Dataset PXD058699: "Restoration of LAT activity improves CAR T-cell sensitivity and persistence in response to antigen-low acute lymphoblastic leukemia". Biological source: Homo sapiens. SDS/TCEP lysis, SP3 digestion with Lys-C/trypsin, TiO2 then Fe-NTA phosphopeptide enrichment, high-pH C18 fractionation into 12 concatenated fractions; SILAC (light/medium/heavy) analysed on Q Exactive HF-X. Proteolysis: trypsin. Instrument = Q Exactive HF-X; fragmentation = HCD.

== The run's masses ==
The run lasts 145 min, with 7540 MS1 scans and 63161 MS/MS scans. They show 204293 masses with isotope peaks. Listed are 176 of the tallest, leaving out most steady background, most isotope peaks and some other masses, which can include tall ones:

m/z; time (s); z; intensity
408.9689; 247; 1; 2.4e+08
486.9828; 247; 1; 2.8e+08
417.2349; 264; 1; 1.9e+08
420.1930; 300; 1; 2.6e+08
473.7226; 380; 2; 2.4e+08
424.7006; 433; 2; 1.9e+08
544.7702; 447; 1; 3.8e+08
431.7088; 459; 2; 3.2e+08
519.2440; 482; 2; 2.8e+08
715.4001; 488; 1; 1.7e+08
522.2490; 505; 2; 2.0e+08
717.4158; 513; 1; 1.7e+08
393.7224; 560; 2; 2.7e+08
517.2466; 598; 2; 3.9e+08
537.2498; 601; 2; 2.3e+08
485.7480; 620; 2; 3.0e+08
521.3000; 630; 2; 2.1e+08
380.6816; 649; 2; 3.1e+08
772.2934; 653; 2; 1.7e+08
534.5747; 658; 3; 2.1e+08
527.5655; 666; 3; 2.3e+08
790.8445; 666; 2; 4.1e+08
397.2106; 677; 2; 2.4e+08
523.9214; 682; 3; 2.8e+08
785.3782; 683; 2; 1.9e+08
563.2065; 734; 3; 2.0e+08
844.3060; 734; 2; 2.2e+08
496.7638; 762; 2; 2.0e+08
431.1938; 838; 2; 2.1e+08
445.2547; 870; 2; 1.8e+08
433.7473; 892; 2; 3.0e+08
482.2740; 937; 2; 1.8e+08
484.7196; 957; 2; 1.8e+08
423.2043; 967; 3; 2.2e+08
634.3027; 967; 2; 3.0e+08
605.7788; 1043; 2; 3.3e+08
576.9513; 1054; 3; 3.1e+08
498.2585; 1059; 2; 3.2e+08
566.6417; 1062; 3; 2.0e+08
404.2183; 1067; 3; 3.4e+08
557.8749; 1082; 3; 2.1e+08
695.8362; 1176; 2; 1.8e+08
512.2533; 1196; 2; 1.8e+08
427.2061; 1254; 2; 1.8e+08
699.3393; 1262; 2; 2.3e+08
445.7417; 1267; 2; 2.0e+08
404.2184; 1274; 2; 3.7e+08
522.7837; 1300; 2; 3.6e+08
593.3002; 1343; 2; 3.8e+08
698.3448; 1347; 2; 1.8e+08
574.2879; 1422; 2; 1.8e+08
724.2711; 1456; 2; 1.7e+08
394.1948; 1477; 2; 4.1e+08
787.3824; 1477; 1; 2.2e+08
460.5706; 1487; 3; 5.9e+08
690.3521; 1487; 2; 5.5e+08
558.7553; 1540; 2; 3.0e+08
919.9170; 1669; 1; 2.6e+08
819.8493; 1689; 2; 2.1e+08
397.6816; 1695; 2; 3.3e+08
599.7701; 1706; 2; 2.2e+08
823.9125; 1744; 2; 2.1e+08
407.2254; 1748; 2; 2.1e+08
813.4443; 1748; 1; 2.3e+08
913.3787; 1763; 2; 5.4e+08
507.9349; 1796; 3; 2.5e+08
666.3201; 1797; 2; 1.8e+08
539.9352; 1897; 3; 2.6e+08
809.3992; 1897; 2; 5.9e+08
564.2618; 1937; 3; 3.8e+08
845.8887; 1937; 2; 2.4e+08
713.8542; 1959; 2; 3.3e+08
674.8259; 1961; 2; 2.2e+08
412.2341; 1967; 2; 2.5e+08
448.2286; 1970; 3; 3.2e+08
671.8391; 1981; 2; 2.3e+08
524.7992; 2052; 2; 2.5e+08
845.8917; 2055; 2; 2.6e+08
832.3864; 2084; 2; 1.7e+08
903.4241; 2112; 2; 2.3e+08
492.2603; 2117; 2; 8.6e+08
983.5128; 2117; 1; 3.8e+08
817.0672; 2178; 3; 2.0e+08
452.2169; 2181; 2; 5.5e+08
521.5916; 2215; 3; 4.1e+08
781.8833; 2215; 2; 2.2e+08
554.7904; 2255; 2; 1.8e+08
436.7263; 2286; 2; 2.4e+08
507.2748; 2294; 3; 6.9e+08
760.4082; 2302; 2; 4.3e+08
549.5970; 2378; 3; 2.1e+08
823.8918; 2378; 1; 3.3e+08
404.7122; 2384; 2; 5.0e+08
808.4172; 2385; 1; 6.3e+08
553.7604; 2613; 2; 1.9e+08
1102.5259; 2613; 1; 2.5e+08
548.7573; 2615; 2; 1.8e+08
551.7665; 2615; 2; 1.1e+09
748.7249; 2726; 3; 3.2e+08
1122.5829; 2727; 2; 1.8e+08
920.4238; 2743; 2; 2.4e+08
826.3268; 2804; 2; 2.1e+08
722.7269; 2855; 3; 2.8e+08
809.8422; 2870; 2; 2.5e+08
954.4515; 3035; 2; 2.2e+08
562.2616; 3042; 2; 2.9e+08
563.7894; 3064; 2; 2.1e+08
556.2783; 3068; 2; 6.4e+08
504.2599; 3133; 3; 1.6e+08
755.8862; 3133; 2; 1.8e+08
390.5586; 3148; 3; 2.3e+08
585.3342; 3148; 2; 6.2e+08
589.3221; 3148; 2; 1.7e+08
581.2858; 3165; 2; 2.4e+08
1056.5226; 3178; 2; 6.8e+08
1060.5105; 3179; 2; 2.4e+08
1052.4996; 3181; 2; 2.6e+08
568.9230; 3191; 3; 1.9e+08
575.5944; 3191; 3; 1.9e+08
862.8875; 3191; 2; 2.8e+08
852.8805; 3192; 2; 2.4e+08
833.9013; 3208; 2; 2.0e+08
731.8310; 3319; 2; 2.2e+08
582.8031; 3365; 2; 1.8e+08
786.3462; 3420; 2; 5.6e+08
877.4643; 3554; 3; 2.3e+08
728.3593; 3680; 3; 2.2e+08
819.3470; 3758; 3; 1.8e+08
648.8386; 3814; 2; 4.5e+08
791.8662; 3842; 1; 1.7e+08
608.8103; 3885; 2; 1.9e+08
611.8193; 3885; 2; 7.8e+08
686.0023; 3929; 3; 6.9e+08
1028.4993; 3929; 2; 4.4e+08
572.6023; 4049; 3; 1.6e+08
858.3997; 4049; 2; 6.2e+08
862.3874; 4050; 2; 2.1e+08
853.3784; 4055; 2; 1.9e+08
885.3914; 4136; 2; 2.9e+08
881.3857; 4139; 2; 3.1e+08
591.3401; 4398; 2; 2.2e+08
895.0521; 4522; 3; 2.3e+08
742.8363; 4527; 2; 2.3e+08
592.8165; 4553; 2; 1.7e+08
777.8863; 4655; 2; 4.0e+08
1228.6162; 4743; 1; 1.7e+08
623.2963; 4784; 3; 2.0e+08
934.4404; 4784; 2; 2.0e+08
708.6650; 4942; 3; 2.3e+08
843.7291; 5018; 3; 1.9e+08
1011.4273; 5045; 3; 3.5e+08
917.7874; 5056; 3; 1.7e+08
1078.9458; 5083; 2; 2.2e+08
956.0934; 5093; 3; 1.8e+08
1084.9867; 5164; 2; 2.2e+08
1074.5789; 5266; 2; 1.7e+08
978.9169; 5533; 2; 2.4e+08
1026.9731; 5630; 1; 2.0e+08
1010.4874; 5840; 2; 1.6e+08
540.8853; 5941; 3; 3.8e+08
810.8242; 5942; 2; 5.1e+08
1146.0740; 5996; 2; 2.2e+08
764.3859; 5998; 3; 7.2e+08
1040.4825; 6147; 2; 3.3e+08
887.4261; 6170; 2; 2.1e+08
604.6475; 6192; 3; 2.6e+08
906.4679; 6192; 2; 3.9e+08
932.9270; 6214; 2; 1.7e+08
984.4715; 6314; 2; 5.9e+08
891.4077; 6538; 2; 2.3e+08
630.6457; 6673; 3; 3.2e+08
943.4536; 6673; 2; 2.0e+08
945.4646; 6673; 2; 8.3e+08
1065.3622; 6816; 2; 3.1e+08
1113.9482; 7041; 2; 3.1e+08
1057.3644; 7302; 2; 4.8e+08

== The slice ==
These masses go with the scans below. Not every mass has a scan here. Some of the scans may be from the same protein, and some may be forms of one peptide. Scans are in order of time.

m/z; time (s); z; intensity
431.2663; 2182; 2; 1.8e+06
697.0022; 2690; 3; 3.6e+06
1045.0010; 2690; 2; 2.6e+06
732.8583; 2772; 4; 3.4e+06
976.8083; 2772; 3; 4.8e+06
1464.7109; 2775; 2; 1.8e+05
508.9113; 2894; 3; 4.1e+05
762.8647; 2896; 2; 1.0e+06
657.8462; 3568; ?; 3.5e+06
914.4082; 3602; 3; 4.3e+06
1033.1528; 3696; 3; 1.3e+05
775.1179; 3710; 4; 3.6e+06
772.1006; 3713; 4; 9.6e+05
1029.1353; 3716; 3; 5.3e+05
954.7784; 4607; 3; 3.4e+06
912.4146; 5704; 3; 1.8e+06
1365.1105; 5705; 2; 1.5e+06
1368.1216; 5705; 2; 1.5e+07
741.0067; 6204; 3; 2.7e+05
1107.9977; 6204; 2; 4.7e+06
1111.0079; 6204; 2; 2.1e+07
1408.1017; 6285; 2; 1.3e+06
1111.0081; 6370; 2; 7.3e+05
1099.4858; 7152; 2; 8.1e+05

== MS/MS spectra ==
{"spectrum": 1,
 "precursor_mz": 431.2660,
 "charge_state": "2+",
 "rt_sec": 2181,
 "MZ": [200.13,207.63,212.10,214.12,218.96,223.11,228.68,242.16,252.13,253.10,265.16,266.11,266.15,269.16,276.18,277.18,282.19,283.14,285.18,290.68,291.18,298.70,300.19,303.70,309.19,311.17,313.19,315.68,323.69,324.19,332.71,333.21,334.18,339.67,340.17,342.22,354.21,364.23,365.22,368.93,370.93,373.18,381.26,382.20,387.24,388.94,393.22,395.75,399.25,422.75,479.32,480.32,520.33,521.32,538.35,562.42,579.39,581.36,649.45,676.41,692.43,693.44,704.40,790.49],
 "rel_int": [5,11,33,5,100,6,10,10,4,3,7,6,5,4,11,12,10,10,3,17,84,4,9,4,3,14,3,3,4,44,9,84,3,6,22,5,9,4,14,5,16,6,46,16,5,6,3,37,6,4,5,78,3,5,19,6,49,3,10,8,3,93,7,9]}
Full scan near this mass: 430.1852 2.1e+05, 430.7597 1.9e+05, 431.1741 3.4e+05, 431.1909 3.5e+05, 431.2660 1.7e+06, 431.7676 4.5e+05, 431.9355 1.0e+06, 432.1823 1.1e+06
Labelled peaks: 693.44 = y6, 480.32 = y4, 579.39 = y5, 381.26 = y3, 395.75 = y7++, 311.17 = int(PNV), 282.19 = y2, 283.14 = b3, 790.49 = y7, 676.41 = y6-NH3, 265.16 = y2-NH3, 266.11 = b3-NH3, 387.24 = y7-NH3++, 422.75 = prec-NH3++, 364.23 = y3-NH3, 313.19 = int(NVV)
Match: APNVVVTR[Label:13C(6)] [confident]
Protein: Rho GDP-dissociation inhibitor 2 (ARHGDIB, P52566)

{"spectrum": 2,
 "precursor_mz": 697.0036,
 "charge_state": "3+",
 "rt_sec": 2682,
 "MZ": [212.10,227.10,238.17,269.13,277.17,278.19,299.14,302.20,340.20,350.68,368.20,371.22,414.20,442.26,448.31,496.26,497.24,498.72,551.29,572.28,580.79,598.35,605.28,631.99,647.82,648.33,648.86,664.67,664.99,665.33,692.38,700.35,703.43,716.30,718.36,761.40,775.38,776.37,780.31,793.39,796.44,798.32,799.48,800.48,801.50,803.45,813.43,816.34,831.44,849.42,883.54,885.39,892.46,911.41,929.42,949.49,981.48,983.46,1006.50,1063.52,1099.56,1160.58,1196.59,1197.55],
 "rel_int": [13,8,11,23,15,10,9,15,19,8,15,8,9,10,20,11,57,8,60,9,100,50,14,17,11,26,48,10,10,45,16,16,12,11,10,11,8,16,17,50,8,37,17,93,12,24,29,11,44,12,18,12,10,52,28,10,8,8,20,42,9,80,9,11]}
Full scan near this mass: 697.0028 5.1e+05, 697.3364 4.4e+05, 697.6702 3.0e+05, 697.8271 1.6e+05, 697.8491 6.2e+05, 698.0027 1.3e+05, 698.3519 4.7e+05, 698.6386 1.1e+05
Labelled peaks: 580.79 = y12++, 1160.58 = y12, 551.29 = y5, 911.41 = b8-H2O, 793.39 = y7, 665.33 = y6, 831.44 = b8-H3PO4, 1063.52 = y11, 798.32 = b7-H2O, 929.42 = b8, 269.13 = int(PGGG), 1006.50 = y10, 776.37 = y7-NH3, 277.17 = b2, 368.20 = int(PGGGV), 212.10 = int(NP), 816.34 = b7, 1197.55 = b12, 496.26 = int(PGGGVQ), 718.36 = b7-H3PO4, 892.46 = y8, 949.49 = y9, 1099.56 = b12-H3PO4, 572.28 = y12-NH3++, 299.14 = int(NPS), 775.38 = y7-H2O
Match: R[Label:13C(6)]NPSS[Phospho]STLPGGGVQNPSADR[Label:13C(6)] [possible] or R[Label:13C(6)]NPS[Phospho]SSTLPGGGVQNPSADR[Label:13C(6)] [possible] or R[Label:13C(6)]NPSSS[Phospho]TLPGGGVQNPSADR[Label:13C(6)] [unlikely]
Localization is not certain.
Protein: ADP-ribosylation factor-binding protein GGA2 (GGA2, Q9UJY4)

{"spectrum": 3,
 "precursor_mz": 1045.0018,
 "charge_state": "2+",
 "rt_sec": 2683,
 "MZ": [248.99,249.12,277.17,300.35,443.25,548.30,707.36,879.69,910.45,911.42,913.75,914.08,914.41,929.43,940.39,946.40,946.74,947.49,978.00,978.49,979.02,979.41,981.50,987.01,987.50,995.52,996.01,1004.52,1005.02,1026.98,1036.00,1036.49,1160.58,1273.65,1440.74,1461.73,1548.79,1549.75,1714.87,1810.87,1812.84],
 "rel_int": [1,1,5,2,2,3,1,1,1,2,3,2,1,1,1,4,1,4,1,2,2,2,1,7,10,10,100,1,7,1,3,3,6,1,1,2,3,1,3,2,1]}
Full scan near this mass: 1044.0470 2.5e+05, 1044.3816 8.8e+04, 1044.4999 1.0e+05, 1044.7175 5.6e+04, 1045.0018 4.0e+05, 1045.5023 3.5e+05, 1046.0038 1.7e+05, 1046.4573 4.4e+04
Labelled peaks: 996.01 = prec-H3PO4++, 1160.58 = y12, 277.17 = b2, 946.40 = b19-NH3++, 1036.49 = prec-NH3++, 1714.87 = y18-H3PO4, 1548.79 = y16, 1036.00 = prec-H2O++, 443.25 = b4-H3PO4, 1810.87 = b19-H3PO4, 1461.73 = y15, 911.42 = b8-H2O, 929.43 = b8, 1440.74 = b15-H3PO4, 1273.65 = y13, 1812.84 = y18
Match: R[Label:13C(6)]NPS[Phospho]SSTLPGGGVQNPSADR[Label:13C(6)] [likely] or R[Label:13C(6)]NPSS[Phospho]STLPGGGVQNPSADR[Label:13C(6)] [unlikely] or R[Label:13C(6)]NPSSS[Phospho]TLPGGGVQNPSADR[Label:13C(6)] [unlikely]
Localization is not certain.
Protein: ADP-ribosylation factor-binding protein GGA2 (GGA2, Q9UJY4)

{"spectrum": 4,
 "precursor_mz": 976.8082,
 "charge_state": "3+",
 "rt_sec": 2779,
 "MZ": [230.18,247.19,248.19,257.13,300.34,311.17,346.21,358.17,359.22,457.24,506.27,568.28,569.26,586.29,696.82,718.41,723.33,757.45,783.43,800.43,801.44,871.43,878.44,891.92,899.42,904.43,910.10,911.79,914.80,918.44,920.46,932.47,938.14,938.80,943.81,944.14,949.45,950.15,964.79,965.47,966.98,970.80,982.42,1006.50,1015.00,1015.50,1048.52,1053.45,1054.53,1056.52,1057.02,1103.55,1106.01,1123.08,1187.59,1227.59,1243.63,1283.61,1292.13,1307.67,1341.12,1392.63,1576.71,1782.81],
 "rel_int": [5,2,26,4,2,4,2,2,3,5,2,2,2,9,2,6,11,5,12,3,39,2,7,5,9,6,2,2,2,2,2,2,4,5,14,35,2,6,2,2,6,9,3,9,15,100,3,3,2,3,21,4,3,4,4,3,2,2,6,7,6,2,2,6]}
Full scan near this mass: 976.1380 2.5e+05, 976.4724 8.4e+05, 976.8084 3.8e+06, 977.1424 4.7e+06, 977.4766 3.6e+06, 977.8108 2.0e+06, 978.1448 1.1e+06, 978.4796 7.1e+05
Labelled peaks: 1015.50 = y19++, 801.44 = b7-H3PO4, 944.14 = prec-H3PO4+++, 248.19 = y2, 1057.02 = y20-H3PO4++, 723.33 = y6, 899.42 = b7, 586.29 = b5, 1006.50 = y19-H2O++, 970.80 = prec-H2O+++, 966.98 = y18++, 718.41 = b6, 1292.13 = b24-H3PO4++, 1341.12 = b24++, 230.18 = y2-H2O, 457.24 = b4, 311.17 = b3-H2O, 257.13 = int(QQ), 1123.08 = y21-H3PO4++, 1187.59 = y22-H3PO4++, 1103.55 = b20++, 1106.01 = y20++, 359.22 = y3-H2O, 982.42 = y9, 1053.45 = y10, 1576.71 = y15, 918.44 = y17++, 568.28 = b5-H2O, 910.10 = y24+++, 358.17 = int(TQQ), 1392.63 = y13, 696.82 = y13++, 506.27 = y4, 569.26 = b5-NH3
Match: VTQQEK[Label:2H(4)]T[Phospho]PPPR[Label:13C(6)]PSPLEAGSDGC[Carbamidomethyl]EEPK[Label:2H(4)] [confident]
Protein: Spindlin interactor and repressor of chromatin-binding protein (SPINDOC, Q9BUA3)

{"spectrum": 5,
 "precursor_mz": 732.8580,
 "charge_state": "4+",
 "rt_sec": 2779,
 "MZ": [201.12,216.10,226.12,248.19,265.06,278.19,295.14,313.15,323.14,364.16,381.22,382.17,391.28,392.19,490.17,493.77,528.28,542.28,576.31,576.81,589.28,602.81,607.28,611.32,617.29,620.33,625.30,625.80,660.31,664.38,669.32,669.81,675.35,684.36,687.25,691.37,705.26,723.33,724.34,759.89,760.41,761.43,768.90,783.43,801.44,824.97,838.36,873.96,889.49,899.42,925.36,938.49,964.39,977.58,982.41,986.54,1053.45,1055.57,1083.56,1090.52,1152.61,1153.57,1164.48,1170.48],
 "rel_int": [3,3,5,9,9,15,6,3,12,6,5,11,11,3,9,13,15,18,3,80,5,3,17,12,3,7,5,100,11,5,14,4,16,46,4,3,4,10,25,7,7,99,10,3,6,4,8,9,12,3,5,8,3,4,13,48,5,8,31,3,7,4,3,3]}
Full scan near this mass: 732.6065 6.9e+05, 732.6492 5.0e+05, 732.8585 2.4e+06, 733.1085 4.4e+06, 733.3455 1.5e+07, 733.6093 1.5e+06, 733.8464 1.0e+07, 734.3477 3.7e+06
The same neutral mass as scan 4, in a different charge state and at about the same time. The peaks in common include that scan's b7, y2, y6, y9 and y10.
Labelled peaks: 982.41 = y9, 889.49 = b16-H3PO4++, 768.90 = b13++, 723.33 = y6, 873.96 = b15++, 248.19 = y2, 838.36 = y7, 938.49 = b16++, 759.89 = b13-H2O++, 801.44 = b7-H3PO4, 1053.45 = y10, 824.97 = b15-H3PO4++, 964.39 = y9-H2O, 201.12 = b2, 1164.48 = y11-H2O, 899.42 = b7
Match: VTQQEK[Label:2H(4)]T[Phospho]PPPR[Label:13C(6)]PSPLEAGSDGC[Carbamidomethyl]EEPK[Label:2H(4)] [likely] or VTQQEK[Label:2H(4)]TPPPR[Label:13C(6)]PS[Phospho]PLEAGSDGC[Carbamidomethyl]EEPK[Label:2H(4)] [unlikely]
Localization is not certain.
Protein: Spindlin interactor and repressor of chromatin-binding protein (SPINDOC, Q9BUA3)

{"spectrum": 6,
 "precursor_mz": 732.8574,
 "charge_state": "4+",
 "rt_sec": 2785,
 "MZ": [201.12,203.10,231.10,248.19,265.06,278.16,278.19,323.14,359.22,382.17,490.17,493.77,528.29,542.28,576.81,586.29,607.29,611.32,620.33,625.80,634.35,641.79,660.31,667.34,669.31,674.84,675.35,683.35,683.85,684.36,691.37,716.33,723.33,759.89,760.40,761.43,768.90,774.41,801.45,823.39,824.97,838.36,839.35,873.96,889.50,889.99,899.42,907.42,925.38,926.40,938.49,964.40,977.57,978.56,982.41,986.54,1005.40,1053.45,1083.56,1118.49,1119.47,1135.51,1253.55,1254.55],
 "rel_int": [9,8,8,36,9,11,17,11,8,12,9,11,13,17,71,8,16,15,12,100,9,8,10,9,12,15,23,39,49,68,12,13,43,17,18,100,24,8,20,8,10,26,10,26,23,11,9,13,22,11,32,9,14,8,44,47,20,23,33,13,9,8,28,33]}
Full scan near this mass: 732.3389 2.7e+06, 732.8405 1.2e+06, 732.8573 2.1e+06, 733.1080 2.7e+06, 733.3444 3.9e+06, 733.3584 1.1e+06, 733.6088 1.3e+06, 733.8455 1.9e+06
Same neutral mass as scan 4, at another charge and at about the same time. Shared peaks include scan 4's b5, b7, y2, y6, y9 and y10.
Labelled peaks: 982.41 = y9, 723.33 = y6, 248.19 = y2, 938.49 = b16++, 838.36 = y7, 873.96 = b15++, 768.90 = b13++, 889.50 = b16-H3PO4++, 1053.45 = y10, 801.45 = b7-H3PO4, 759.89 = b13-H2O++, 824.97 = b15-H3PO4++, 201.12 = b2, 899.42 = b7, 964.40 = y9-H2O, 586.29 = b5, 359.22 = y3-H2O
Match: VTQQEK[Label:2H(4)]T[Phospho]PPPR[Label:13C(6)]PSPLEAGSDGC[Carbamidomethyl]EEPK[Label:2H(4)] [probable] or VTQQEK[Label:2H(4)]TPPPR[Label:13C(6)]PS[Phospho]PLEAGSDGC[Carbamidomethyl]EEPK[Label:2H(4)] [unlikely]
Localization is not certain.
Protein: Spindlin interactor and repressor of chromatin-binding protein (SPINDOC, Q9BUA3)

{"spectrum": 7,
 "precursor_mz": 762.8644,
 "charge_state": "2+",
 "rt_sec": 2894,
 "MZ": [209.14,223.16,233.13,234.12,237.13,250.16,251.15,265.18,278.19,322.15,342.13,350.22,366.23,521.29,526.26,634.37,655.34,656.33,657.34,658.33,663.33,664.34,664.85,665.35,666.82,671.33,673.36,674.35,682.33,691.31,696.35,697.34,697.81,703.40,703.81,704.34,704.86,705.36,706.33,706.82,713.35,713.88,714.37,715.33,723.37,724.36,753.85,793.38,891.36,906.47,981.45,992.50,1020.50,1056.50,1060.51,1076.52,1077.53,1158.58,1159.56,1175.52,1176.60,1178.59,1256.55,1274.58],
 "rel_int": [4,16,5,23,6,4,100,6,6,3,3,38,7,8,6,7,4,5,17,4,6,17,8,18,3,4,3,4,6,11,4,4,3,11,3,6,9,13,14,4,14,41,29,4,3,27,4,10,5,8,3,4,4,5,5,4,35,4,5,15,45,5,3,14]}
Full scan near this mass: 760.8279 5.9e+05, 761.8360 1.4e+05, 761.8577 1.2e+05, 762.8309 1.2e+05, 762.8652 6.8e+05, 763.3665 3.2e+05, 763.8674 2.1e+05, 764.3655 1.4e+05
Labelled peaks: 251.15 = b2, 1176.60 = y11-H3PO4, 713.88 = prec-H3PO4++, 350.22 = b3, 1077.53 = y10-H3PO4, 724.36 = y6, 657.34 = y12-H3PO4++, 223.16 = a2, 1175.52 = y10, 1274.58 = y11, 706.33 = y12++, 703.40 = b7-H3PO4, 793.38 = y7-H3PO4, 521.29 = b5, 906.47 = y8-H3PO4, 366.23 = y3, 634.37 = b6, 265.18 = y2, 526.26 = y4, 237.13 = int(HV), 891.36 = y7, 1020.50 = y9-H3PO4, 209.14 = int(HV-CO), 981.45 = b9-H2O, 697.81 = y12-NH3++
Match: LHVGNIS[Phospho]PTC[Carbamidomethyl]TNK[Label:2H(4)] [confident]
Protein: RNA-binding protein 4 (RBM4, Q9BWF3)

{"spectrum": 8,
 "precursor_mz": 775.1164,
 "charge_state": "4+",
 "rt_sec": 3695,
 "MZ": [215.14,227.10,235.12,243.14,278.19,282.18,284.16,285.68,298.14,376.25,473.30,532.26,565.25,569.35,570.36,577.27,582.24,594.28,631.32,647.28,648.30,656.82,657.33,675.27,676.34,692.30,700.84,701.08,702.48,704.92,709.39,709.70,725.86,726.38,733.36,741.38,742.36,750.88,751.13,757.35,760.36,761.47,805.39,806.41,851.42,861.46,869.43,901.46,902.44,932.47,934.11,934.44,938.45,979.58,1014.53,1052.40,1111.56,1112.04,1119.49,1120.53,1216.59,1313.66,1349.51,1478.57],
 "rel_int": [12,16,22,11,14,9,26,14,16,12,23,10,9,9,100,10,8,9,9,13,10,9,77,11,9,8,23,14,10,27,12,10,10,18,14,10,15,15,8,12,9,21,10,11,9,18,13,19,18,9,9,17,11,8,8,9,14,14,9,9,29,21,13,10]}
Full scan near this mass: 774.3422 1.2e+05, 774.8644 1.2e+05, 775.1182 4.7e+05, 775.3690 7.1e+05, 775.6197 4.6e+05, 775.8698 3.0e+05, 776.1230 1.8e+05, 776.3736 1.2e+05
Labelled peaks: 570.36 = y5, 704.92 = y12-H3PO4++, 473.30 = y4, 761.47 = y13-H3PO4++, 934.44 = y23+++ 13C, 298.14 = b3, 742.36 = b7-H2O, 285.68 = y5++, 1349.51 = b12, 757.35 = y25++++, 376.25 = y3, 675.27 = b12++, 1478.57 = b13, 532.26 = b5, 702.48 = y6, 932.47 = y15++, 934.11 = y23+++, 631.32 = b6, 760.36 = b7, 979.58 = y8
Match: APEPHVEEDDDDELDS[Phospho]K[Label:2H(4)]LNYK[Label:2H(4)]PPPQK[Label:2H(4)] [confident]
Protein: Rho GDP-dissociation inhibitor 2 (ARHGDIB, P52566)

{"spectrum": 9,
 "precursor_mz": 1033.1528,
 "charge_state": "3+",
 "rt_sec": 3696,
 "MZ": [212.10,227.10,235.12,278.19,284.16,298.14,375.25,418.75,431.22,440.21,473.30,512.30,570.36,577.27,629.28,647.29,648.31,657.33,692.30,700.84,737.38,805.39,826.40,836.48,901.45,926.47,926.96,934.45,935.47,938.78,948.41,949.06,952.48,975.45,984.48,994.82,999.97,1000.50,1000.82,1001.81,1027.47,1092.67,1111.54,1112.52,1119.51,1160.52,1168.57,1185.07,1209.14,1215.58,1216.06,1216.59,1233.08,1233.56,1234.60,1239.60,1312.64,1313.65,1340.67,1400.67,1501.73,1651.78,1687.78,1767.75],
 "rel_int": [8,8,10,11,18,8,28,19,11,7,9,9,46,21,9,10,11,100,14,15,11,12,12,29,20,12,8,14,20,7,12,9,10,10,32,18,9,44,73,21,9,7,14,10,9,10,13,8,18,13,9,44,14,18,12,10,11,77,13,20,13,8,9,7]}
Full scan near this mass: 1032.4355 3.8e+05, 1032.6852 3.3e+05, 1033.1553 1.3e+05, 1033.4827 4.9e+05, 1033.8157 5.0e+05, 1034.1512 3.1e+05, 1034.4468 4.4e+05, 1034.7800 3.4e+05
Same neutral mass as scan 8, at another charge and at about the same time. Recurring here: that scan's b3, y4 and y5.
Labelled peaks: 570.36 = y5, 1000.50 = prec-H3PO4+++, 1400.67 = y23++, 1027.47 = prec-NH3+++, 473.30 = y4, 298.14 = b3, 1092.67 = y9
Match: APEPHVEEDDDDELDS[Phospho]K[Label:2H(4)]LNYK[Label:2H(4)]PPPQK[Label:2H(4)] [likely]
Protein: Rho GDP-dissociation inhibitor 2 (ARHGDIB, P52566), if the peptide is right

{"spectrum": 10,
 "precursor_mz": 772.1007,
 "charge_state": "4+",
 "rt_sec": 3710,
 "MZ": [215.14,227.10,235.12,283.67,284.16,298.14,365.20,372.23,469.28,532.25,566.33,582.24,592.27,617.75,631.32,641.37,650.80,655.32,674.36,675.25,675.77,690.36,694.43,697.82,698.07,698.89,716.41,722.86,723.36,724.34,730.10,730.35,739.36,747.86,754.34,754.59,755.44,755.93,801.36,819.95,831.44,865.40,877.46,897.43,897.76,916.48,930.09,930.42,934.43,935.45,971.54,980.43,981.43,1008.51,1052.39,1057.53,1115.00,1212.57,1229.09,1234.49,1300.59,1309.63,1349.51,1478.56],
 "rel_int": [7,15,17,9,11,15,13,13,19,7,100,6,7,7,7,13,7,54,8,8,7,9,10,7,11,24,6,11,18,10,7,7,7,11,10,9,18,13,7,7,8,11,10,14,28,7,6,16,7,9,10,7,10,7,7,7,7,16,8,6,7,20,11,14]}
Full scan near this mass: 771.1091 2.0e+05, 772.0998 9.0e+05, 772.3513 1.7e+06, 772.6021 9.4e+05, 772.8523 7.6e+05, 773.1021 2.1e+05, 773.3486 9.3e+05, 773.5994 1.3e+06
Compared with scan 8, the neutral mass is about 12.06 Da lighter. Recurring here: that scan's b3, b5, b6, b12 and b13. Moved by the same mass, divided by the ion's charge: that scan's y23+++ to 930.09, y25++++ to 754.34.
Labelled peaks: 566.33 = y5, 698.89 = y12-H3PO4++, 469.28 = y4, 235.12 = int(PH), 930.42 = y23+++ 13C, 227.10 = int(PE), 298.14 = b3, 1478.56 = b13, 372.23 = y3, 641.37 = y11-H3PO4++, 698.07 = y23++++ 13C, 1349.51 = b12, 754.34 = y25++++, 694.43 = y6, 877.46 = y15-H3PO4++, 971.54 = y8, 690.36 = y11++, 283.67 = y5++, 754.59 = y25++++ 13C, 819.95 = y14-H3PO4++, 980.43 = b25+++, 592.27 = int(PHVEE), 739.36 = y12-NH3++, 617.75 = b11++, 532.25 = b5, 631.32 = b6, 697.82 = y23++++, 1234.49 = b11, 930.09 = y23+++
Match: APEPHVEEDDDDELDS[Phospho]KLNYKPPPQK [confident]
Protein: Rho GDP-dissociation inhibitor 2 (ARHGDIB, P52566)

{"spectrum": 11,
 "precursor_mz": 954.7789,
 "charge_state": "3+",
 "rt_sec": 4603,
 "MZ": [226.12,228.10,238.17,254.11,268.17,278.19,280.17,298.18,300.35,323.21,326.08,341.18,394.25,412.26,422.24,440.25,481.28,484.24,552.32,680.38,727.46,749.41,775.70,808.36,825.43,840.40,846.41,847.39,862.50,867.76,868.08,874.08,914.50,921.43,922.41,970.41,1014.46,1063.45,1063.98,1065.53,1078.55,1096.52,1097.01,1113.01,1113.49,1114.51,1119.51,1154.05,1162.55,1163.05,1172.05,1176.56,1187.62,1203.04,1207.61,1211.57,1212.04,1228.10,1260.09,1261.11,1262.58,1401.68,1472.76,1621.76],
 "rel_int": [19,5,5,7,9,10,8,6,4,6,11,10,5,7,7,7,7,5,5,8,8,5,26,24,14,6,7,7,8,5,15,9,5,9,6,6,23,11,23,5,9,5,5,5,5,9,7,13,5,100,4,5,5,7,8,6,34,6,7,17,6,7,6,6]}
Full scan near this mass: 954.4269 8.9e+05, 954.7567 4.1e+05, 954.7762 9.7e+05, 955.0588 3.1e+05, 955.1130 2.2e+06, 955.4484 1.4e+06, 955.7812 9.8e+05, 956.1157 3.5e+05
Labelled peaks: 1163.05 = y23-H3PO4++, 1212.04 = y23++, 1014.46 = y20-H3PO4++, 1063.98 = y21-H3PO4++, 226.12 = b3-H2O, 1261.11 = y25-H3PO4++, 1063.45 = y20++, 341.18 = b4, 1078.55 = y11-H3PO4, 268.17 = int(APV), 1114.51 = y22-H3PO4++, 921.43 = y18-H3PO4++, 862.50 = y9-H3PO4, 1207.61 = y12-H3PO4, 280.17 = int(VPT-H2O), 680.38 = y7, 847.39 = y8, 1401.68 = y14-H3PO4, 1203.04 = y23-H2O++, 422.24 = b5-H2O, 412.26 = a5, 440.25 = b5, 481.28 = y5, 970.41 = y18++, 323.21 = y3, 298.18 = int(VPT), 1621.76 = y16-H3PO4, 552.32 = y6, 394.25 = y4, 484.24 = int(PTVGE), 749.41 = y8-H3PO4
Match: ATAPVPTVGEGYGYGHESELS[Phospho]QASAAAR[Label:13C(6)] [confident]
Protein: RNA-binding protein 4 (RBM4, Q9BWF3)

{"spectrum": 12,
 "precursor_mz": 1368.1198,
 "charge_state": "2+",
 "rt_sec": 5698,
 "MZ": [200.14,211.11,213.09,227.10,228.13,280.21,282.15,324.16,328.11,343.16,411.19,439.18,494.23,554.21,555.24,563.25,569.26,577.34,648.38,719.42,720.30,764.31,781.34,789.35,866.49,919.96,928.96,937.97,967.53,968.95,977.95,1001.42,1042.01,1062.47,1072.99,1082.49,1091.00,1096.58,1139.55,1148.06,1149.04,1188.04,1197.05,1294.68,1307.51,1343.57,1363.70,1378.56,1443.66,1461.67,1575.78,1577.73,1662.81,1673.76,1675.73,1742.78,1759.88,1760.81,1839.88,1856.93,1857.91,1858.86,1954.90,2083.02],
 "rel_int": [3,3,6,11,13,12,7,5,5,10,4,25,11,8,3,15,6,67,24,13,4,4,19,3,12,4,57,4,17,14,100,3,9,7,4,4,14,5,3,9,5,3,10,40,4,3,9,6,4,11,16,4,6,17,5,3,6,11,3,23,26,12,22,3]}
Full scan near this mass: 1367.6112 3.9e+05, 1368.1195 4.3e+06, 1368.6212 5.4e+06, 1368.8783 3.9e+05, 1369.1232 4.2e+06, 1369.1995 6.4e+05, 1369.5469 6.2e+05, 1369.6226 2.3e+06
Labelled peaks: 977.95 = y18++, 577.34 = y5, 928.96 = y18-H3PO4++, 1294.68 = y12, 439.18 = int(PDPE), 648.38 = y6, 1954.90 = y18, 781.34 = b7, 1673.76 = y15, 967.53 = y9, 1575.78 = y15-H3PO4, 1091.00 = y20++, 968.95 = y18-H2O++, 719.42 = y7, 228.13 = b2, 280.21 = y2, 866.49 = y8, 494.23 = int(PPSPD), 227.10 = int(PE), 1461.67 = y13, 1197.05 = y22++, 343.16 = b3, 1363.70 = y13-H3PO4, 1148.06 = y22-H3PO4++, 1042.01 = y20-H3PO4++, 282.15 = int(PPS), 1062.47 = b10, 213.09 = int(DP), 1662.81 = y16-H3PO4, 328.11 = int(DPD), 1096.58 = y10, 324.16 = int(PEP), 764.31 = b7-NH3, 411.19 = int(EPPS), 1082.49 = y20-NH3++, 1443.66 = y13-H2O, 1742.78 = y16-H2O, 200.14 = a2, 555.24 = b5, 1343.57 = b13-H3PO4, 2083.02 = y20-H3PO4, 1188.04 = y22-H2O++, 211.11 = b2-NH3
Match: NLDPDPEPPSPDS[Phospho]PTETFAAPAEVR[Label:13C(6)] [confident]
Protein: Spindlin interactor and repressor of chromatin-binding protein (SPINDOC, Q9BUA3)

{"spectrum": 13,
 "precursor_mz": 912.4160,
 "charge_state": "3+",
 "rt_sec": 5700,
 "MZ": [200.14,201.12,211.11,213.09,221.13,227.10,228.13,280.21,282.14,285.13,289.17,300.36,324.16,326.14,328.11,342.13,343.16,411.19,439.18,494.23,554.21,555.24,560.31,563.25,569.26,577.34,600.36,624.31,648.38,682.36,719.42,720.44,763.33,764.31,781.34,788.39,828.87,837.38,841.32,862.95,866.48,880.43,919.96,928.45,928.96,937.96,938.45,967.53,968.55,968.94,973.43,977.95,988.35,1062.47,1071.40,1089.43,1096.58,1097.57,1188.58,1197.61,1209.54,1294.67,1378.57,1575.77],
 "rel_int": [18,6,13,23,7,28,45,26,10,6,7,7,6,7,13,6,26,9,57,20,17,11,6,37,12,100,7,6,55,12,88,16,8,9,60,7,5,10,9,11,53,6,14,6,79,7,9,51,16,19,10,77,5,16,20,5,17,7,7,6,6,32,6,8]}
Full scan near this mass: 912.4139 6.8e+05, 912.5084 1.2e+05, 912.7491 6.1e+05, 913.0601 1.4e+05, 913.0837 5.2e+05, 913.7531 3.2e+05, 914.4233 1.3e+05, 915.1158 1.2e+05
Same neutral mass as scan 12, in a different charge state and at about the same time. Shared peaks include scan 12's y5, y6, y7, y8, y9, y10, y12 and y18++.
Labelled peaks: 577.34 = y5, 719.42 = y7, 928.96 = y18-H3PO4++, 977.95 = y18++, 781.34 = b7, 439.18 = int(PDPE), 648.38 = y6, 866.48 = y8, 967.53 = y9, 228.13 = b2, 1294.67 = y12, 227.10 = int(PE), 343.16 = b3, 280.21 = y2, 213.09 = int(DP), 494.23 = int(PPSPD), 968.94 = y18-H2O++, 200.14 = a2, 1096.58 = y10, 1062.47 = b10, 211.11 = b2-NH3, 328.11 = int(DPD), 682.36 = y13-H3PO4++, 555.24 = b5, 837.38 = y15++, 282.14 = int(PPS), 764.31 = b7-NH3, 411.19 = int(EPPS), 763.33 = b7-H2O, 1575.77 = y15-H3PO4, 289.17 = y5++, 326.14 = b3-NH3, 788.39 = y15-H3PO4++, 342.13 = int(DPE), 324.16 = int(PEP), 560.31 = y5-NH3, 880.43 = y17-H3PO4++, 1197.61 = y11, 828.87 = y15-NH3++
Match: NLDPDPEPPSPDS[Phospho]PTETFAAPAEVR[Label:13C(6)] [confident]
Protein: Spindlin interactor and repressor of chromatin-binding protein (SPINDOC, Q9BUA3)

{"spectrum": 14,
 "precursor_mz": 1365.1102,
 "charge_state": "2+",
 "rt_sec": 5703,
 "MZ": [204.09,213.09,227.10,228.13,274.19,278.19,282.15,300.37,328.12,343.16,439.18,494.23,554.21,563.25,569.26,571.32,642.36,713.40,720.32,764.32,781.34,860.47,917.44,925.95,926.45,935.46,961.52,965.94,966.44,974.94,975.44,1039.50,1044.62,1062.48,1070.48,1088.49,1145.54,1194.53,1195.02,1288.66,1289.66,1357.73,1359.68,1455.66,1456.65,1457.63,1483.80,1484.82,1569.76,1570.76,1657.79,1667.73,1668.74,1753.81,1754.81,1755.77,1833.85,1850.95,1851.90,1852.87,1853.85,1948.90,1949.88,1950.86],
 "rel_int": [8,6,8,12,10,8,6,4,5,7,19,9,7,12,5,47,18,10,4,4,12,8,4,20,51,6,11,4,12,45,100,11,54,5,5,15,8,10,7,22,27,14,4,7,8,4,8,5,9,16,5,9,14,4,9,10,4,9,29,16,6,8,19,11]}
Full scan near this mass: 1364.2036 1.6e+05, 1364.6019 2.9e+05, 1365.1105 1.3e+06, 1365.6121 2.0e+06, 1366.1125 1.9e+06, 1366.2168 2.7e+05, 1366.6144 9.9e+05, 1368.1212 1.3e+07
Relative to scan 12, this peptide measures about 6.02 Da lighter. Shared peaks include that scan's b2, b3, b7 and b10. Moved by the same mass: scan 12's y2 to 274.19, y5 to 571.32, y6 to 642.36, y7 to 713.40, y8 to 860.47.
Labelled peaks: 975.44 = b9, 571.32 = y5, 974.94 = y18++, 1289.66 = y12 13C, 1288.66 = y12, 925.95 = y18-H3PO4++, 439.18 = int(PDPE), 642.36 = y6, 1570.76 = y15-H3PO4 13C, 1668.74 = y15 13C, 966.44 = y18-NH3++, 781.34 = b7, 228.13 = b2, 961.52 = y9, 713.40 = y7, 274.19 = y2, 1569.76 = y15-H3PO4, 1667.73 = y15, 494.23 = int(PPSPD), 1456.65 = y13 13C, 227.10 = int(PE), 860.47 = y8, 343.16 = b3, 1455.66 = y13, 213.09 = int(DP), 282.15 = int(PPS), 328.12 = int(DPD), 1062.48 = b10, 965.94 = y18-H2O++, 764.32 = b7-NH3
Match: NLDPDPEPPSPDS[Phospho]PTETFAAPAEVR [confident]
Protein: Spindlin interactor and repressor of chromatin-binding protein (SPINDOC, Q9BUA3)

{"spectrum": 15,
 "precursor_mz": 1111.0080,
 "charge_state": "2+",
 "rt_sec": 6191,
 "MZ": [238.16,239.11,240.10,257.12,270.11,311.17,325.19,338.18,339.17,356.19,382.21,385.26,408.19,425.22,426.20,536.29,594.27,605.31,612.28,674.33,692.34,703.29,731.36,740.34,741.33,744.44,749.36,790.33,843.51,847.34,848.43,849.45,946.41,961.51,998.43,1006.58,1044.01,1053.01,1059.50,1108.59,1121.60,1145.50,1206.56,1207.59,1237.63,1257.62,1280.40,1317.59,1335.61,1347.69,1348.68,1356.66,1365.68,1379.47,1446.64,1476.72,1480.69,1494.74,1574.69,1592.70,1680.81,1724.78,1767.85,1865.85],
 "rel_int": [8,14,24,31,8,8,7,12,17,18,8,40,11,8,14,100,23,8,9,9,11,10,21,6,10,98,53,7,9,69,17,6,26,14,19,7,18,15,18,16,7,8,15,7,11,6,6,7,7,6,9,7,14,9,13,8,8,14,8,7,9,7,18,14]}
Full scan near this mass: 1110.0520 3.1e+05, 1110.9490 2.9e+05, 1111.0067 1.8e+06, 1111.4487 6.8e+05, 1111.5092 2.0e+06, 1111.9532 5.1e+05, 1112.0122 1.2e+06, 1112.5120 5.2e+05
Labelled peaks: 536.29 = y6, 847.34 = y9, 749.36 = y9-H3PO4, 257.12 = b2, 946.41 = y10, 240.10 = b2-NH3, 998.43 = b8-NH3, 356.19 = b3, 1767.85 = y17-H3PO4, 1059.50 = y11, 339.17 = b3-NH3, 848.43 = y10-H3PO4, 1108.59 = y12-H3PO4, 1206.56 = y12, 426.20 = b4-NH3, 239.11 = b2-H2O, 1494.74 = y15-H3PO4, 961.51 = y11-H3PO4, 1365.68 = y14-H3PO4, 1446.64 = y14-NH3, 338.18 = b3-H2O, 1237.63 = y13-H3PO4, 692.34 = y8-H3PO4, 741.33 = b6-NH3, 703.29 = y7, 1680.81 = y16-H3PO4, 612.28 = b5-NH3, 605.31 = y7-H3PO4, 1145.50 = b9-NH3, 382.21 = y4, 425.22 = b4-H2O, 1574.69 = y15-H2O, 238.16 = y2, 325.19 = y3, 1356.66 = b11-H2O, 1317.59 = y13-H2O, 1335.61 = y13, 1592.70 = y15, 790.33 = y8, 740.34 = b6-H2O
Match: QQVSWEQEFLVGSS[Phospho]PGGSGR[Label:13C(6)] [confident]
Protein: Spindlin interactor and repressor of chromatin-binding protein (SPINDOC, Q9BUA3)

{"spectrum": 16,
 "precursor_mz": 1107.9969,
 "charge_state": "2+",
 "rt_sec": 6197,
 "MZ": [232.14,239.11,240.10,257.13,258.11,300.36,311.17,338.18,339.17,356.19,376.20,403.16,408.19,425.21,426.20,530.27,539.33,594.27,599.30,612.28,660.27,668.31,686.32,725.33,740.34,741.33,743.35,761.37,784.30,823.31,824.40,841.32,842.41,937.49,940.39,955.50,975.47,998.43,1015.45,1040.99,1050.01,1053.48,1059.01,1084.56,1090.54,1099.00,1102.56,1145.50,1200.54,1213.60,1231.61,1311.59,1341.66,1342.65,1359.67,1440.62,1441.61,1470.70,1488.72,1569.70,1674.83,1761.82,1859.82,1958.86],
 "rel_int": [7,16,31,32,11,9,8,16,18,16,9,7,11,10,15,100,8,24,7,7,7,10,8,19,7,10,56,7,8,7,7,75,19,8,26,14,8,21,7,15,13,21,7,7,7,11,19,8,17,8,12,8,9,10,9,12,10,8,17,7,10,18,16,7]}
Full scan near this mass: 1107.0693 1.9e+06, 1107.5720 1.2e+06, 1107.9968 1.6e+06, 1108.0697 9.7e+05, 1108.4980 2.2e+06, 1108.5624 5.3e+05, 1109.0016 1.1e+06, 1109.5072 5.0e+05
Against scan 15, this peptide measures about 6.02 Da lighter. Recurring here: that scan's b2 and b3. Shifted by that mass: scan 15's y2 to 232.14, y4 to 376.20, y6 to 530.27, y8 to 784.30, y9 to 841.32.
Labelled peaks: 530.27 = y6, 841.32 = y9, 743.35 = y9-H3PO4, 257.13 = b2, 240.10 = b2-NH3, 940.39 = y10, 998.43 = b8-NH3, 1053.48 = y11, 1102.56 = y12-H3PO4, 842.41 = y10-H3PO4, 1761.82 = y17-H3PO4, 339.17 = b3-NH3, 1488.72 = y15-H3PO4, 1200.54 = y12, 356.19 = b3, 239.11 = b2-H2O, 338.18 = b3-H2O, 426.20 = b4-NH3, 955.50 = y11-H3PO4, 1440.62 = y14-NH3, 1231.61 = y13-H3PO4, 1099.00 = prec-H2O++, 741.33 = b6-NH3, 425.21 = b4-H2O, 376.20 = y4, 1359.67 = y14-H3PO4, 1145.50 = b9-NH3, 1311.59 = y13-H2O, 784.30 = y8, 686.32 = y8-H3PO4, 1015.45 = b8, 599.30 = y7-H3PO4, 403.16 = int(SWE), 740.34 = b6-H2O, 1958.86 = y18, 232.14 = y2, 612.28 = b5-NH3, 823.31 = y9-H2O, 1059.01 = prec-H3PO4++
Match: QQVSWEQEFLVGSS[Phospho]PGGSGR [confident]
Protein: Spindlin interactor and repressor of chromatin-binding protein (SPINDOC, Q9BUA3)

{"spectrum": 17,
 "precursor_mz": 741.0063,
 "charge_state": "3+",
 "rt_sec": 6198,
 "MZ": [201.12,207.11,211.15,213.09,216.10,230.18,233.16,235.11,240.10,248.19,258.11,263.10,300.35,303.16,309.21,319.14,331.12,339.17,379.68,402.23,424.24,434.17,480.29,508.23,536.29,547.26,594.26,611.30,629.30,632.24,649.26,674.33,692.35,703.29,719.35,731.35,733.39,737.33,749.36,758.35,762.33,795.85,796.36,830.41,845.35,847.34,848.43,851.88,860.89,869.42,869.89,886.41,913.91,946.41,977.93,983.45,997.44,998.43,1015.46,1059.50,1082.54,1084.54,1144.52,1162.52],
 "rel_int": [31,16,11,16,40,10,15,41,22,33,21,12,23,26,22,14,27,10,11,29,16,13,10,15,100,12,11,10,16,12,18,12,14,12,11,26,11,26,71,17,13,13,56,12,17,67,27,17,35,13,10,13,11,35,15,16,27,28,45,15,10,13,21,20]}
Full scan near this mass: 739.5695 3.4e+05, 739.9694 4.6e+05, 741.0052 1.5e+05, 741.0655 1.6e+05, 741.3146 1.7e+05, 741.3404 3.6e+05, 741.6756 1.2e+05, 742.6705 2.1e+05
The same neutral mass as scan 15, at another charge and at about the same time. Recurring here: that scan's y6, y7, y9, y10 and y11.
Labelled peaks: 536.29 = y6, 749.36 = y9-H3PO4, 847.34 = y9, 1015.46 = b8, 946.41 = y10, 998.43 = b8-NH3, 848.43 = y10-H3PO4, 997.44 = b8-H2O, 303.16 = y7-H3PO4++, 240.10 = b2-NH3, 1144.52 = b9-H2O, 258.11 = int(EQ), 1162.52 = b9, 758.35 = b6, 629.30 = b5, 1059.50 = y11, 692.35 = y8-H3PO4, 886.41 = b7, 703.29 = y7, 339.17 = b3-NH3, 611.30 = b5-H2O
Match: QQVSWEQEFLVGSS[Phospho]PGGSGR[Label:13C(6)] [confident]
Protein: Spindlin interactor and repressor of chromatin-binding protein (SPINDOC, Q9BUA3)

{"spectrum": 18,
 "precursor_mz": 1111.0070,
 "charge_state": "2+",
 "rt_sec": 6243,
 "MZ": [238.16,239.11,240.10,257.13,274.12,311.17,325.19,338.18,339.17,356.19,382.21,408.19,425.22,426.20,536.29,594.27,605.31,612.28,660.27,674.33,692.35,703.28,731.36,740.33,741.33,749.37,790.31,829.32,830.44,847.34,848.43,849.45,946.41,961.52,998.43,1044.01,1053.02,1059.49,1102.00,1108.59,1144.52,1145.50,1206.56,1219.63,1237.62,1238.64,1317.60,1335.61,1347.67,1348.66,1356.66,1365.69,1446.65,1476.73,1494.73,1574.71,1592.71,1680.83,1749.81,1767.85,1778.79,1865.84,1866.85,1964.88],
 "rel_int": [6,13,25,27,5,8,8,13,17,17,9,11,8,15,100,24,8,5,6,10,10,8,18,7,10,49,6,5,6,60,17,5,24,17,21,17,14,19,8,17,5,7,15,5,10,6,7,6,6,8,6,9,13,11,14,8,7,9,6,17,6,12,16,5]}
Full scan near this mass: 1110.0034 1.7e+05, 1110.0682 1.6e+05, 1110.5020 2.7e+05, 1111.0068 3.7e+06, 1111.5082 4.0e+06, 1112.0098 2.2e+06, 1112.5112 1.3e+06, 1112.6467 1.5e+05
Same precursor as scan 15. Recurring here: scan 15's y6, y7, y9, y10, y11, y12, y13 and y15.
Labelled peaks: 536.29 = y6, 847.34 = y9, 749.37 = y9-H3PO4, 257.13 = b2, 240.10 = b2-NH3, 946.41 = y10, 998.43 = b8-NH3, 1059.49 = y11, 1767.85 = y17-H3PO4, 848.43 = y10-H3PO4, 356.19 = b3, 339.17 = b3-NH3, 961.52 = y11-H3PO4, 1108.59 = y12-H3PO4, 1206.56 = y12, 426.20 = b4-NH3, 1494.73 = y15-H3PO4, 239.11 = b2-H2O, 1446.65 = y14-NH3, 338.18 = b3-H2O, 1237.62 = y13-H3PO4, 692.35 = y8-H3PO4, 741.33 = b6-NH3, 1365.69 = y14-H3PO4, 382.21 = y4, 703.28 = y7, 1574.71 = y15-H2O, 425.22 = b4-H2O, 325.19 = y3, 1102.00 = prec-H2O++, 605.31 = y7-H3PO4, 1592.71 = y15, 1145.50 = b9-NH3, 740.33 = b6-H2O, 1317.60 = y13-H2O, 1335.61 = y13, 238.16 = y2, 1356.66 = b11-H2O, 1778.79 = y16, 1144.52 = b9-H2O, 1964.88 = y18, 612.28 = b5-NH3, 274.12 = int(SW)
Match: QQVSWEQEFLVGSS[Phospho]PGGSGR[Label:13C(6)] [confident]
Protein: Spindlin interactor and repressor of chromatin-binding protein (SPINDOC, Q9BUA3)

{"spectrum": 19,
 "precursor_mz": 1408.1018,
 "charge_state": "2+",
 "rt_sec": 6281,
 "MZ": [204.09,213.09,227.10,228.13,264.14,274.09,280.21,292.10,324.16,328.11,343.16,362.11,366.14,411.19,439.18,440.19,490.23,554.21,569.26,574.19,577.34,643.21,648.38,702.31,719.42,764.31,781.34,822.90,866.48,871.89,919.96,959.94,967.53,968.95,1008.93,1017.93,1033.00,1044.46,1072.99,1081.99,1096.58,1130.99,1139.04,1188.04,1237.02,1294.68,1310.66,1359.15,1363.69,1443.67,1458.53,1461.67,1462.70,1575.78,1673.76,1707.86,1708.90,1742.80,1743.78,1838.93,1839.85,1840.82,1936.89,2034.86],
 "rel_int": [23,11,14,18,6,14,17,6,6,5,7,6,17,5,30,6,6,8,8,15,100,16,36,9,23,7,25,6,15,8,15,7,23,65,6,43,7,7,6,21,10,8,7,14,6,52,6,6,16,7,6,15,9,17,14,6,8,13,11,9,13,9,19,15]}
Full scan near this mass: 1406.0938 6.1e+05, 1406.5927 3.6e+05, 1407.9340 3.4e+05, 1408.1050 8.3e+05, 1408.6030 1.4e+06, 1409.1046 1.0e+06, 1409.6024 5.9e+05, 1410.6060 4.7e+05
Compared with scan 13, the neutral mass is about 79.96 Da heavier. The peaks in common include that scan's y2, y5, y6, y7, y8, y9, y10 and y12. Moved by the same mass, divided by the ion's charge: that scan's y18++ to 1017.93.
Labelled peaks: 577.34 = y5, 968.95 = y18-H3PO4++, 1294.68 = y12, 1017.93 = y18++, 648.38 = y6, 439.18 = int(PDPE), 781.34 = b7, 967.53 = y9, 719.42 = y7, 1081.99 = y20-H3PO4++, 1936.89 = y18-H3PO4, 228.13 = b2, 1575.78 = y15-H3PO4, 280.21 = y2, 1363.69 = y13-H3PO4, 574.19 = int(PPS[Phospho]PD), 866.48 = y8, 2034.86 = y18, 1461.67 = y13, 1673.76 = y15, 227.10 = int(PE), 1188.04 = y22-H3PO4++, 1839.85 = y17-H3PO4, 213.09 = int(DP), 1096.58 = y10, 1130.99 = y20++, 871.89 = y16-H3PO4++, 343.16 = b3, 1044.46 = b10-H3PO4, 764.31 = b7-NH3, 1443.67 = y13-H2O, 1008.93 = y18-H2O++, 1237.02 = y22++, 324.16 = int(PEP), 362.11 = int(PPS[Phospho]), 328.11 = int(DPD)
Match: NLDPDPEPPS[Phospho]PDS[Phospho]PTETFAAPAEVR[Label:13C(6)] [confident]
Protein: Spindlin interactor and repressor of chromatin-binding protein (SPINDOC, Q9BUA3)

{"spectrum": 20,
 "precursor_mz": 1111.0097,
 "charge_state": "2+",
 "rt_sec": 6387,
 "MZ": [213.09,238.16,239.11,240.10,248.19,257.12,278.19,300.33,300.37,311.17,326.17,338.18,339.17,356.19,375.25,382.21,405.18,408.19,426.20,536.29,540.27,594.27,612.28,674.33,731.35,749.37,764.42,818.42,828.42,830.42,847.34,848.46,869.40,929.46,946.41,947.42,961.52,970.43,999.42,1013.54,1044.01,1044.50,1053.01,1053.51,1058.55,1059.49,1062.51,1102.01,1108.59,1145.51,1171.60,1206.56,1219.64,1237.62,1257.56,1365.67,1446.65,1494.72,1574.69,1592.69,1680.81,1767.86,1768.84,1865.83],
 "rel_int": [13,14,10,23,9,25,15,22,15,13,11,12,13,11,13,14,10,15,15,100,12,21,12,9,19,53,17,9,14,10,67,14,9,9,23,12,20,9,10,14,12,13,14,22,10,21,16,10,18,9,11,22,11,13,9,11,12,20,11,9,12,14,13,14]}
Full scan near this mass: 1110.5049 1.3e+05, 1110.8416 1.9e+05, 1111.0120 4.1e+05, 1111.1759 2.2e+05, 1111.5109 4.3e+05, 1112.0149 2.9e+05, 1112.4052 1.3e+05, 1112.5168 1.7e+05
The same precursor as scan 15, but 3 min later. Shared peaks include scan 15's y2, y4, y6, y9, y10, y11, y12 and y15.
Labelled peaks: 536.29 = y6, 847.34 = y9, 749.37 = y9-H3PO4, 257.12 = b2, 240.10 = b2-NH3, 946.41 = y10, 1206.56 = y12, 1059.49 = y11, 961.52 = y11-H3PO4, 1494.72 = y15-H3PO4, 1108.59 = y12-H3PO4, 426.20 = b4-NH3, 1767.86 = y17-H3PO4, 382.21 = y4, 238.16 = y2, 1865.83 = y17, 339.17 = b3-NH3, 1237.62 = y13-H3PO4, 338.18 = b3-H2O, 1680.81 = y16-H3PO4, 1446.65 = y14-NH3, 612.28 = b5-NH3, 1365.67 = y14-H3PO4, 1574.69 = y15-H2O, 356.19 = b3, 239.11 = b2-H2O, 405.18 = int(QEF), 1102.01 = prec-H2O++, 1592.69 = y15, 1145.51 = b9-NH3
Match: QQVSWEQEFLVGSS[Phospho]PGGSGR[Label:13C(6)] [probable] or QQVSWEQEFLVGS[Phospho]SPGGSGR[Label:13C(6)] [unlikely]
Localization is not certain.
Protein: Spindlin interactor and repressor of chromatin-binding protein (SPINDOC, Q9BUA3)

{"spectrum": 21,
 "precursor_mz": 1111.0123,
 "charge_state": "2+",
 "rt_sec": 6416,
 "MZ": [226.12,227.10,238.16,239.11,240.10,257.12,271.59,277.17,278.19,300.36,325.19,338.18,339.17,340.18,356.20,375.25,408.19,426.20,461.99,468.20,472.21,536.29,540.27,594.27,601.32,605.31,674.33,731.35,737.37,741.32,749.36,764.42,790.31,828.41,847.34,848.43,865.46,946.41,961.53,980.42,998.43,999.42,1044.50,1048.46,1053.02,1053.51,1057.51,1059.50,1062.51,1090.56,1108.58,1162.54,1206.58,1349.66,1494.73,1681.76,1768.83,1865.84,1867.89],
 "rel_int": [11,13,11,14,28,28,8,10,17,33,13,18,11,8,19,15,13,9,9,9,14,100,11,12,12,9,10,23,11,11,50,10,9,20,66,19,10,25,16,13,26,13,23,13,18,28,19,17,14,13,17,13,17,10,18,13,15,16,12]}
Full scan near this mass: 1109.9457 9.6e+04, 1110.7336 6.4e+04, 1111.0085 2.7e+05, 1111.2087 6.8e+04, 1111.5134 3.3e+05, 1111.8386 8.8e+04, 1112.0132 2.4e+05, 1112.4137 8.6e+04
Same precursor as scan 20 and at about the same time. Shared peaks include scan 20's b3, y2, y6, y9, y10, y11, y12 and y17.
Labelled peaks: 536.29 = y6, 847.34 = y9, 749.36 = y9-H3PO4, 240.10 = b2-NH3, 257.12 = b2, 998.43 = b8-NH3, 946.41 = y10, 848.43 = y10-H3PO4, 356.20 = b3, 1494.73 = y15-H3PO4, 338.18 = b3-H2O, 1206.58 = y12, 1108.58 = y12-H3PO4, 1059.50 = y11, 1865.84 = y17, 961.53 = y11-H3PO4, 239.11 = b2-H2O, 325.19 = y3, 1162.54 = b9, 339.17 = b3-NH3, 741.32 = b6-NH3, 238.16 = y2, 790.31 = y8, 426.20 = b4-NH3, 605.31 = y7-H3PO4
Match: QQVSWEQEFLVGSS[Phospho]PGGSGR[Label:13C(6)] [confident]
Protein: Spindlin interactor and repressor of chromatin-binding protein (SPINDOC, Q9BUA3)

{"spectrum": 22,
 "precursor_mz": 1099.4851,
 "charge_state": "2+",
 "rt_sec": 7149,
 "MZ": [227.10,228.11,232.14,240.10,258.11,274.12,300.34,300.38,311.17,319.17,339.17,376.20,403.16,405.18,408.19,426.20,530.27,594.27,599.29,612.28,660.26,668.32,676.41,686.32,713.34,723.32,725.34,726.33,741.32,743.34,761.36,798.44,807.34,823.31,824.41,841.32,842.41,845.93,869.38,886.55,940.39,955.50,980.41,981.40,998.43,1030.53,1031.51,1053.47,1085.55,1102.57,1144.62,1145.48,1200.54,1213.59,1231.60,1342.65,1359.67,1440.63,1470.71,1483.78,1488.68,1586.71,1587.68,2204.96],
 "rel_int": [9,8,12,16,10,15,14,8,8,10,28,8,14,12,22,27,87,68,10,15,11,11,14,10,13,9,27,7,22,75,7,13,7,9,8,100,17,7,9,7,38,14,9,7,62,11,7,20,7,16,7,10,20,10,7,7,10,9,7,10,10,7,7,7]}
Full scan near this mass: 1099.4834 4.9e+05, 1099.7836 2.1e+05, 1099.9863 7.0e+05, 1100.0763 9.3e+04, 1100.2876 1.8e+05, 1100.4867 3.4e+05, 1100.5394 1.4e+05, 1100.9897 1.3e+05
Compared with scan 16, the neutral mass is about 17.02 Da lighter. The peaks in common include scan 16's y2, y4, y6, y9, y10, y11 and y12. Shifted by that mass: that scan's b2 to 240.10, b3 to 339.17, b8 to 998.43.
Labelled peaks: 841.32 = y9, 530.27 = y6, 743.34 = y9-H3PO4, 594.27 = b5-H2O, 998.43 = b8, 940.39 = y10, 339.17 = b3, 426.20 = b4, 741.32 = b6, 408.19 = b4-H2O, 1200.54 = y12, 1053.47 = y11, 842.41 = y10-H3PO4, 240.10 = b2, 1102.57 = y12-H3PO4, 274.12 = int(SW), 612.28 = b5, 403.16 = int(SWE), 955.50 = y11-H3PO4, 405.18 = int(QEF), 232.14 = y2, 1359.67 = y14-H3PO4, 686.32 = y8-H3PO4, 319.17 = y3, 1145.48 = b9, 599.29 = y7-H3PO4, 258.11 = int(EQ), 823.31 = y9-H2O, 869.38 = b7, 980.41 = b8-H2O, 1440.63 = y14-NH3, 723.32 = b6-H2O, 311.17 = a3, 376.20 = y4, 981.40 = b8-NH3, 1231.60 = y13-H3PO4
Match: [Gln->pyro-Glu]-QQVSWEQEFLVGSS[Phospho]PGGSGR [confident]
Protein: Spindlin interactor and repressor of chromatin-binding protein (SPINDOC, Q9BUA3)

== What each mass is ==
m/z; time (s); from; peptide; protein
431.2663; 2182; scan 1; APNVVVTR[Label:13C(6)]; ARHGDIB
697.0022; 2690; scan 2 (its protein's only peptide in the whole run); R[Label:13C(6)]NPSS[Phospho]STLPGGGVQNPSADR[Label:13C(6)] (site uncertain); GGA2 (rests on one peptide)
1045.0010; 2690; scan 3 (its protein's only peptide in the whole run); R[Label:13C(6)]NPS[Phospho]SSTLPGGGVQNPSADR[Label:13C(6)] (site uncertain); GGA2 (rests on one peptide)
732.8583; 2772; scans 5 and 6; VTQQEK[Label:2H(4)]T[Phospho]PPPR[Label:13C(6)]PSPLEAGSDGC[Carbamidomethyl]EEPK[Label:2H(4)] (site uncertain); SPINDOC
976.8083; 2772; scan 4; VTQQEK[Label:2H(4)]T[Phospho]PPPR[Label:13C(6)]PSPLEAGSDGC[Carbamidomethyl]EEPK[Label:2H(4)]; SPINDOC
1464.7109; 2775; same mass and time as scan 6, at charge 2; VTQQEK[Label:2H(4)]T[Phospho]PPPR[Label:13C(6)]PSPLEAGSDGC[Carbamidomethyl]EEPK[Label:2H(4)] (site uncertain); SPINDOC
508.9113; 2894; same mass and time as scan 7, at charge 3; LHVGNIS[Phospho]PTC[Carbamidomethyl]TNK[Label:2H(4)]; RBM4
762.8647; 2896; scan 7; LHVGNIS[Phospho]PTC[Carbamidomethyl]TNK[Label:2H(4)]; RBM4
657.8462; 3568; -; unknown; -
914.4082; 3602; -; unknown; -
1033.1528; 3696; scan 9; APEPHVEEDDDDELDS[Phospho]K[Label:2H(4)]LNYK[Label:2H(4)]PPPQK[Label:2H(4)] (uncertain); ARHGDIB, if the peptide is right
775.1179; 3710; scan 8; APEPHVEEDDDDELDS[Phospho]K[Label:2H(4)]LNYK[Label:2H(4)]PPPQK[Label:2H(4)]; ARHGDIB
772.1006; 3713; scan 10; APEPHVEEDDDDELDS[Phospho]KLNYKPPPQK; ARHGDIB
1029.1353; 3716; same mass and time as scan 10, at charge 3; APEPHVEEDDDDELDS[Phospho]KLNYKPPPQK; ARHGDIB
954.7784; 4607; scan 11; ATAPVPTVGEGYGYGHESELS[Phospho]QASAAAR[Label:13C(6)]; RBM4
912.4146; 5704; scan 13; NLDPDPEPPSPDS[Phospho]PTETFAAPAEVR[Label:13C(6)]; SPINDOC
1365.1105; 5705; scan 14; NLDPDPEPPSPDS[Phospho]PTETFAAPAEVR; SPINDOC
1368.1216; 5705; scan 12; NLDPDPEPPSPDS[Phospho]PTETFAAPAEVR[Label:13C(6)]; SPINDOC
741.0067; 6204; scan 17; QQVSWEQEFLVGSS[Phospho]PGGSGR[Label:13C(6)]; SPINDOC
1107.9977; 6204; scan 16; QQVSWEQEFLVGSS[Phospho]PGGSGR; SPINDOC
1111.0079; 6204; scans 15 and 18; QQVSWEQEFLVGSS[Phospho]PGGSGR[Label:13C(6)]; SPINDOC
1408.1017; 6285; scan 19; NLDPDPEPPS[Phospho]PDS[Phospho]PTETFAAPAEVR[Label:13C(6)]; SPINDOC
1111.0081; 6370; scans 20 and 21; QQVSWEQEFLVGSS[Phospho]PGGSGR[Label:13C(6)]; SPINDOC
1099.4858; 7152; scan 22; [Gln->pyro-Glu]-QQVSWEQEFLVGSS[Phospho]PGGSGR; SPINDOC

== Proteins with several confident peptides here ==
- Scans 1, 8 and 10: 2 peptides of Rho GDP-dissociation inhibitor 2 (ARHGDIB, P52566). These scans cover residues 5-30 and 64-71 of its 201 residues. Scan 9 may belong here too.
- Scans 4, 5, 6, 12, 13, 14, 15, 16, 17, 18, 19, 20, 21 and 22: 3 peptides of Spindlin interactor and repressor of chromatin-binding protein (SPINDOC, Q9BUA3). These scans cover residues 43-88 and 239-263 of its 381 residues.
- Scans 7 and 11: 2 peptides of RNA-binding protein 4 (RBM4, Q9BWF3). These scans cover residues 80-92 and 314-341 of its 364 residues.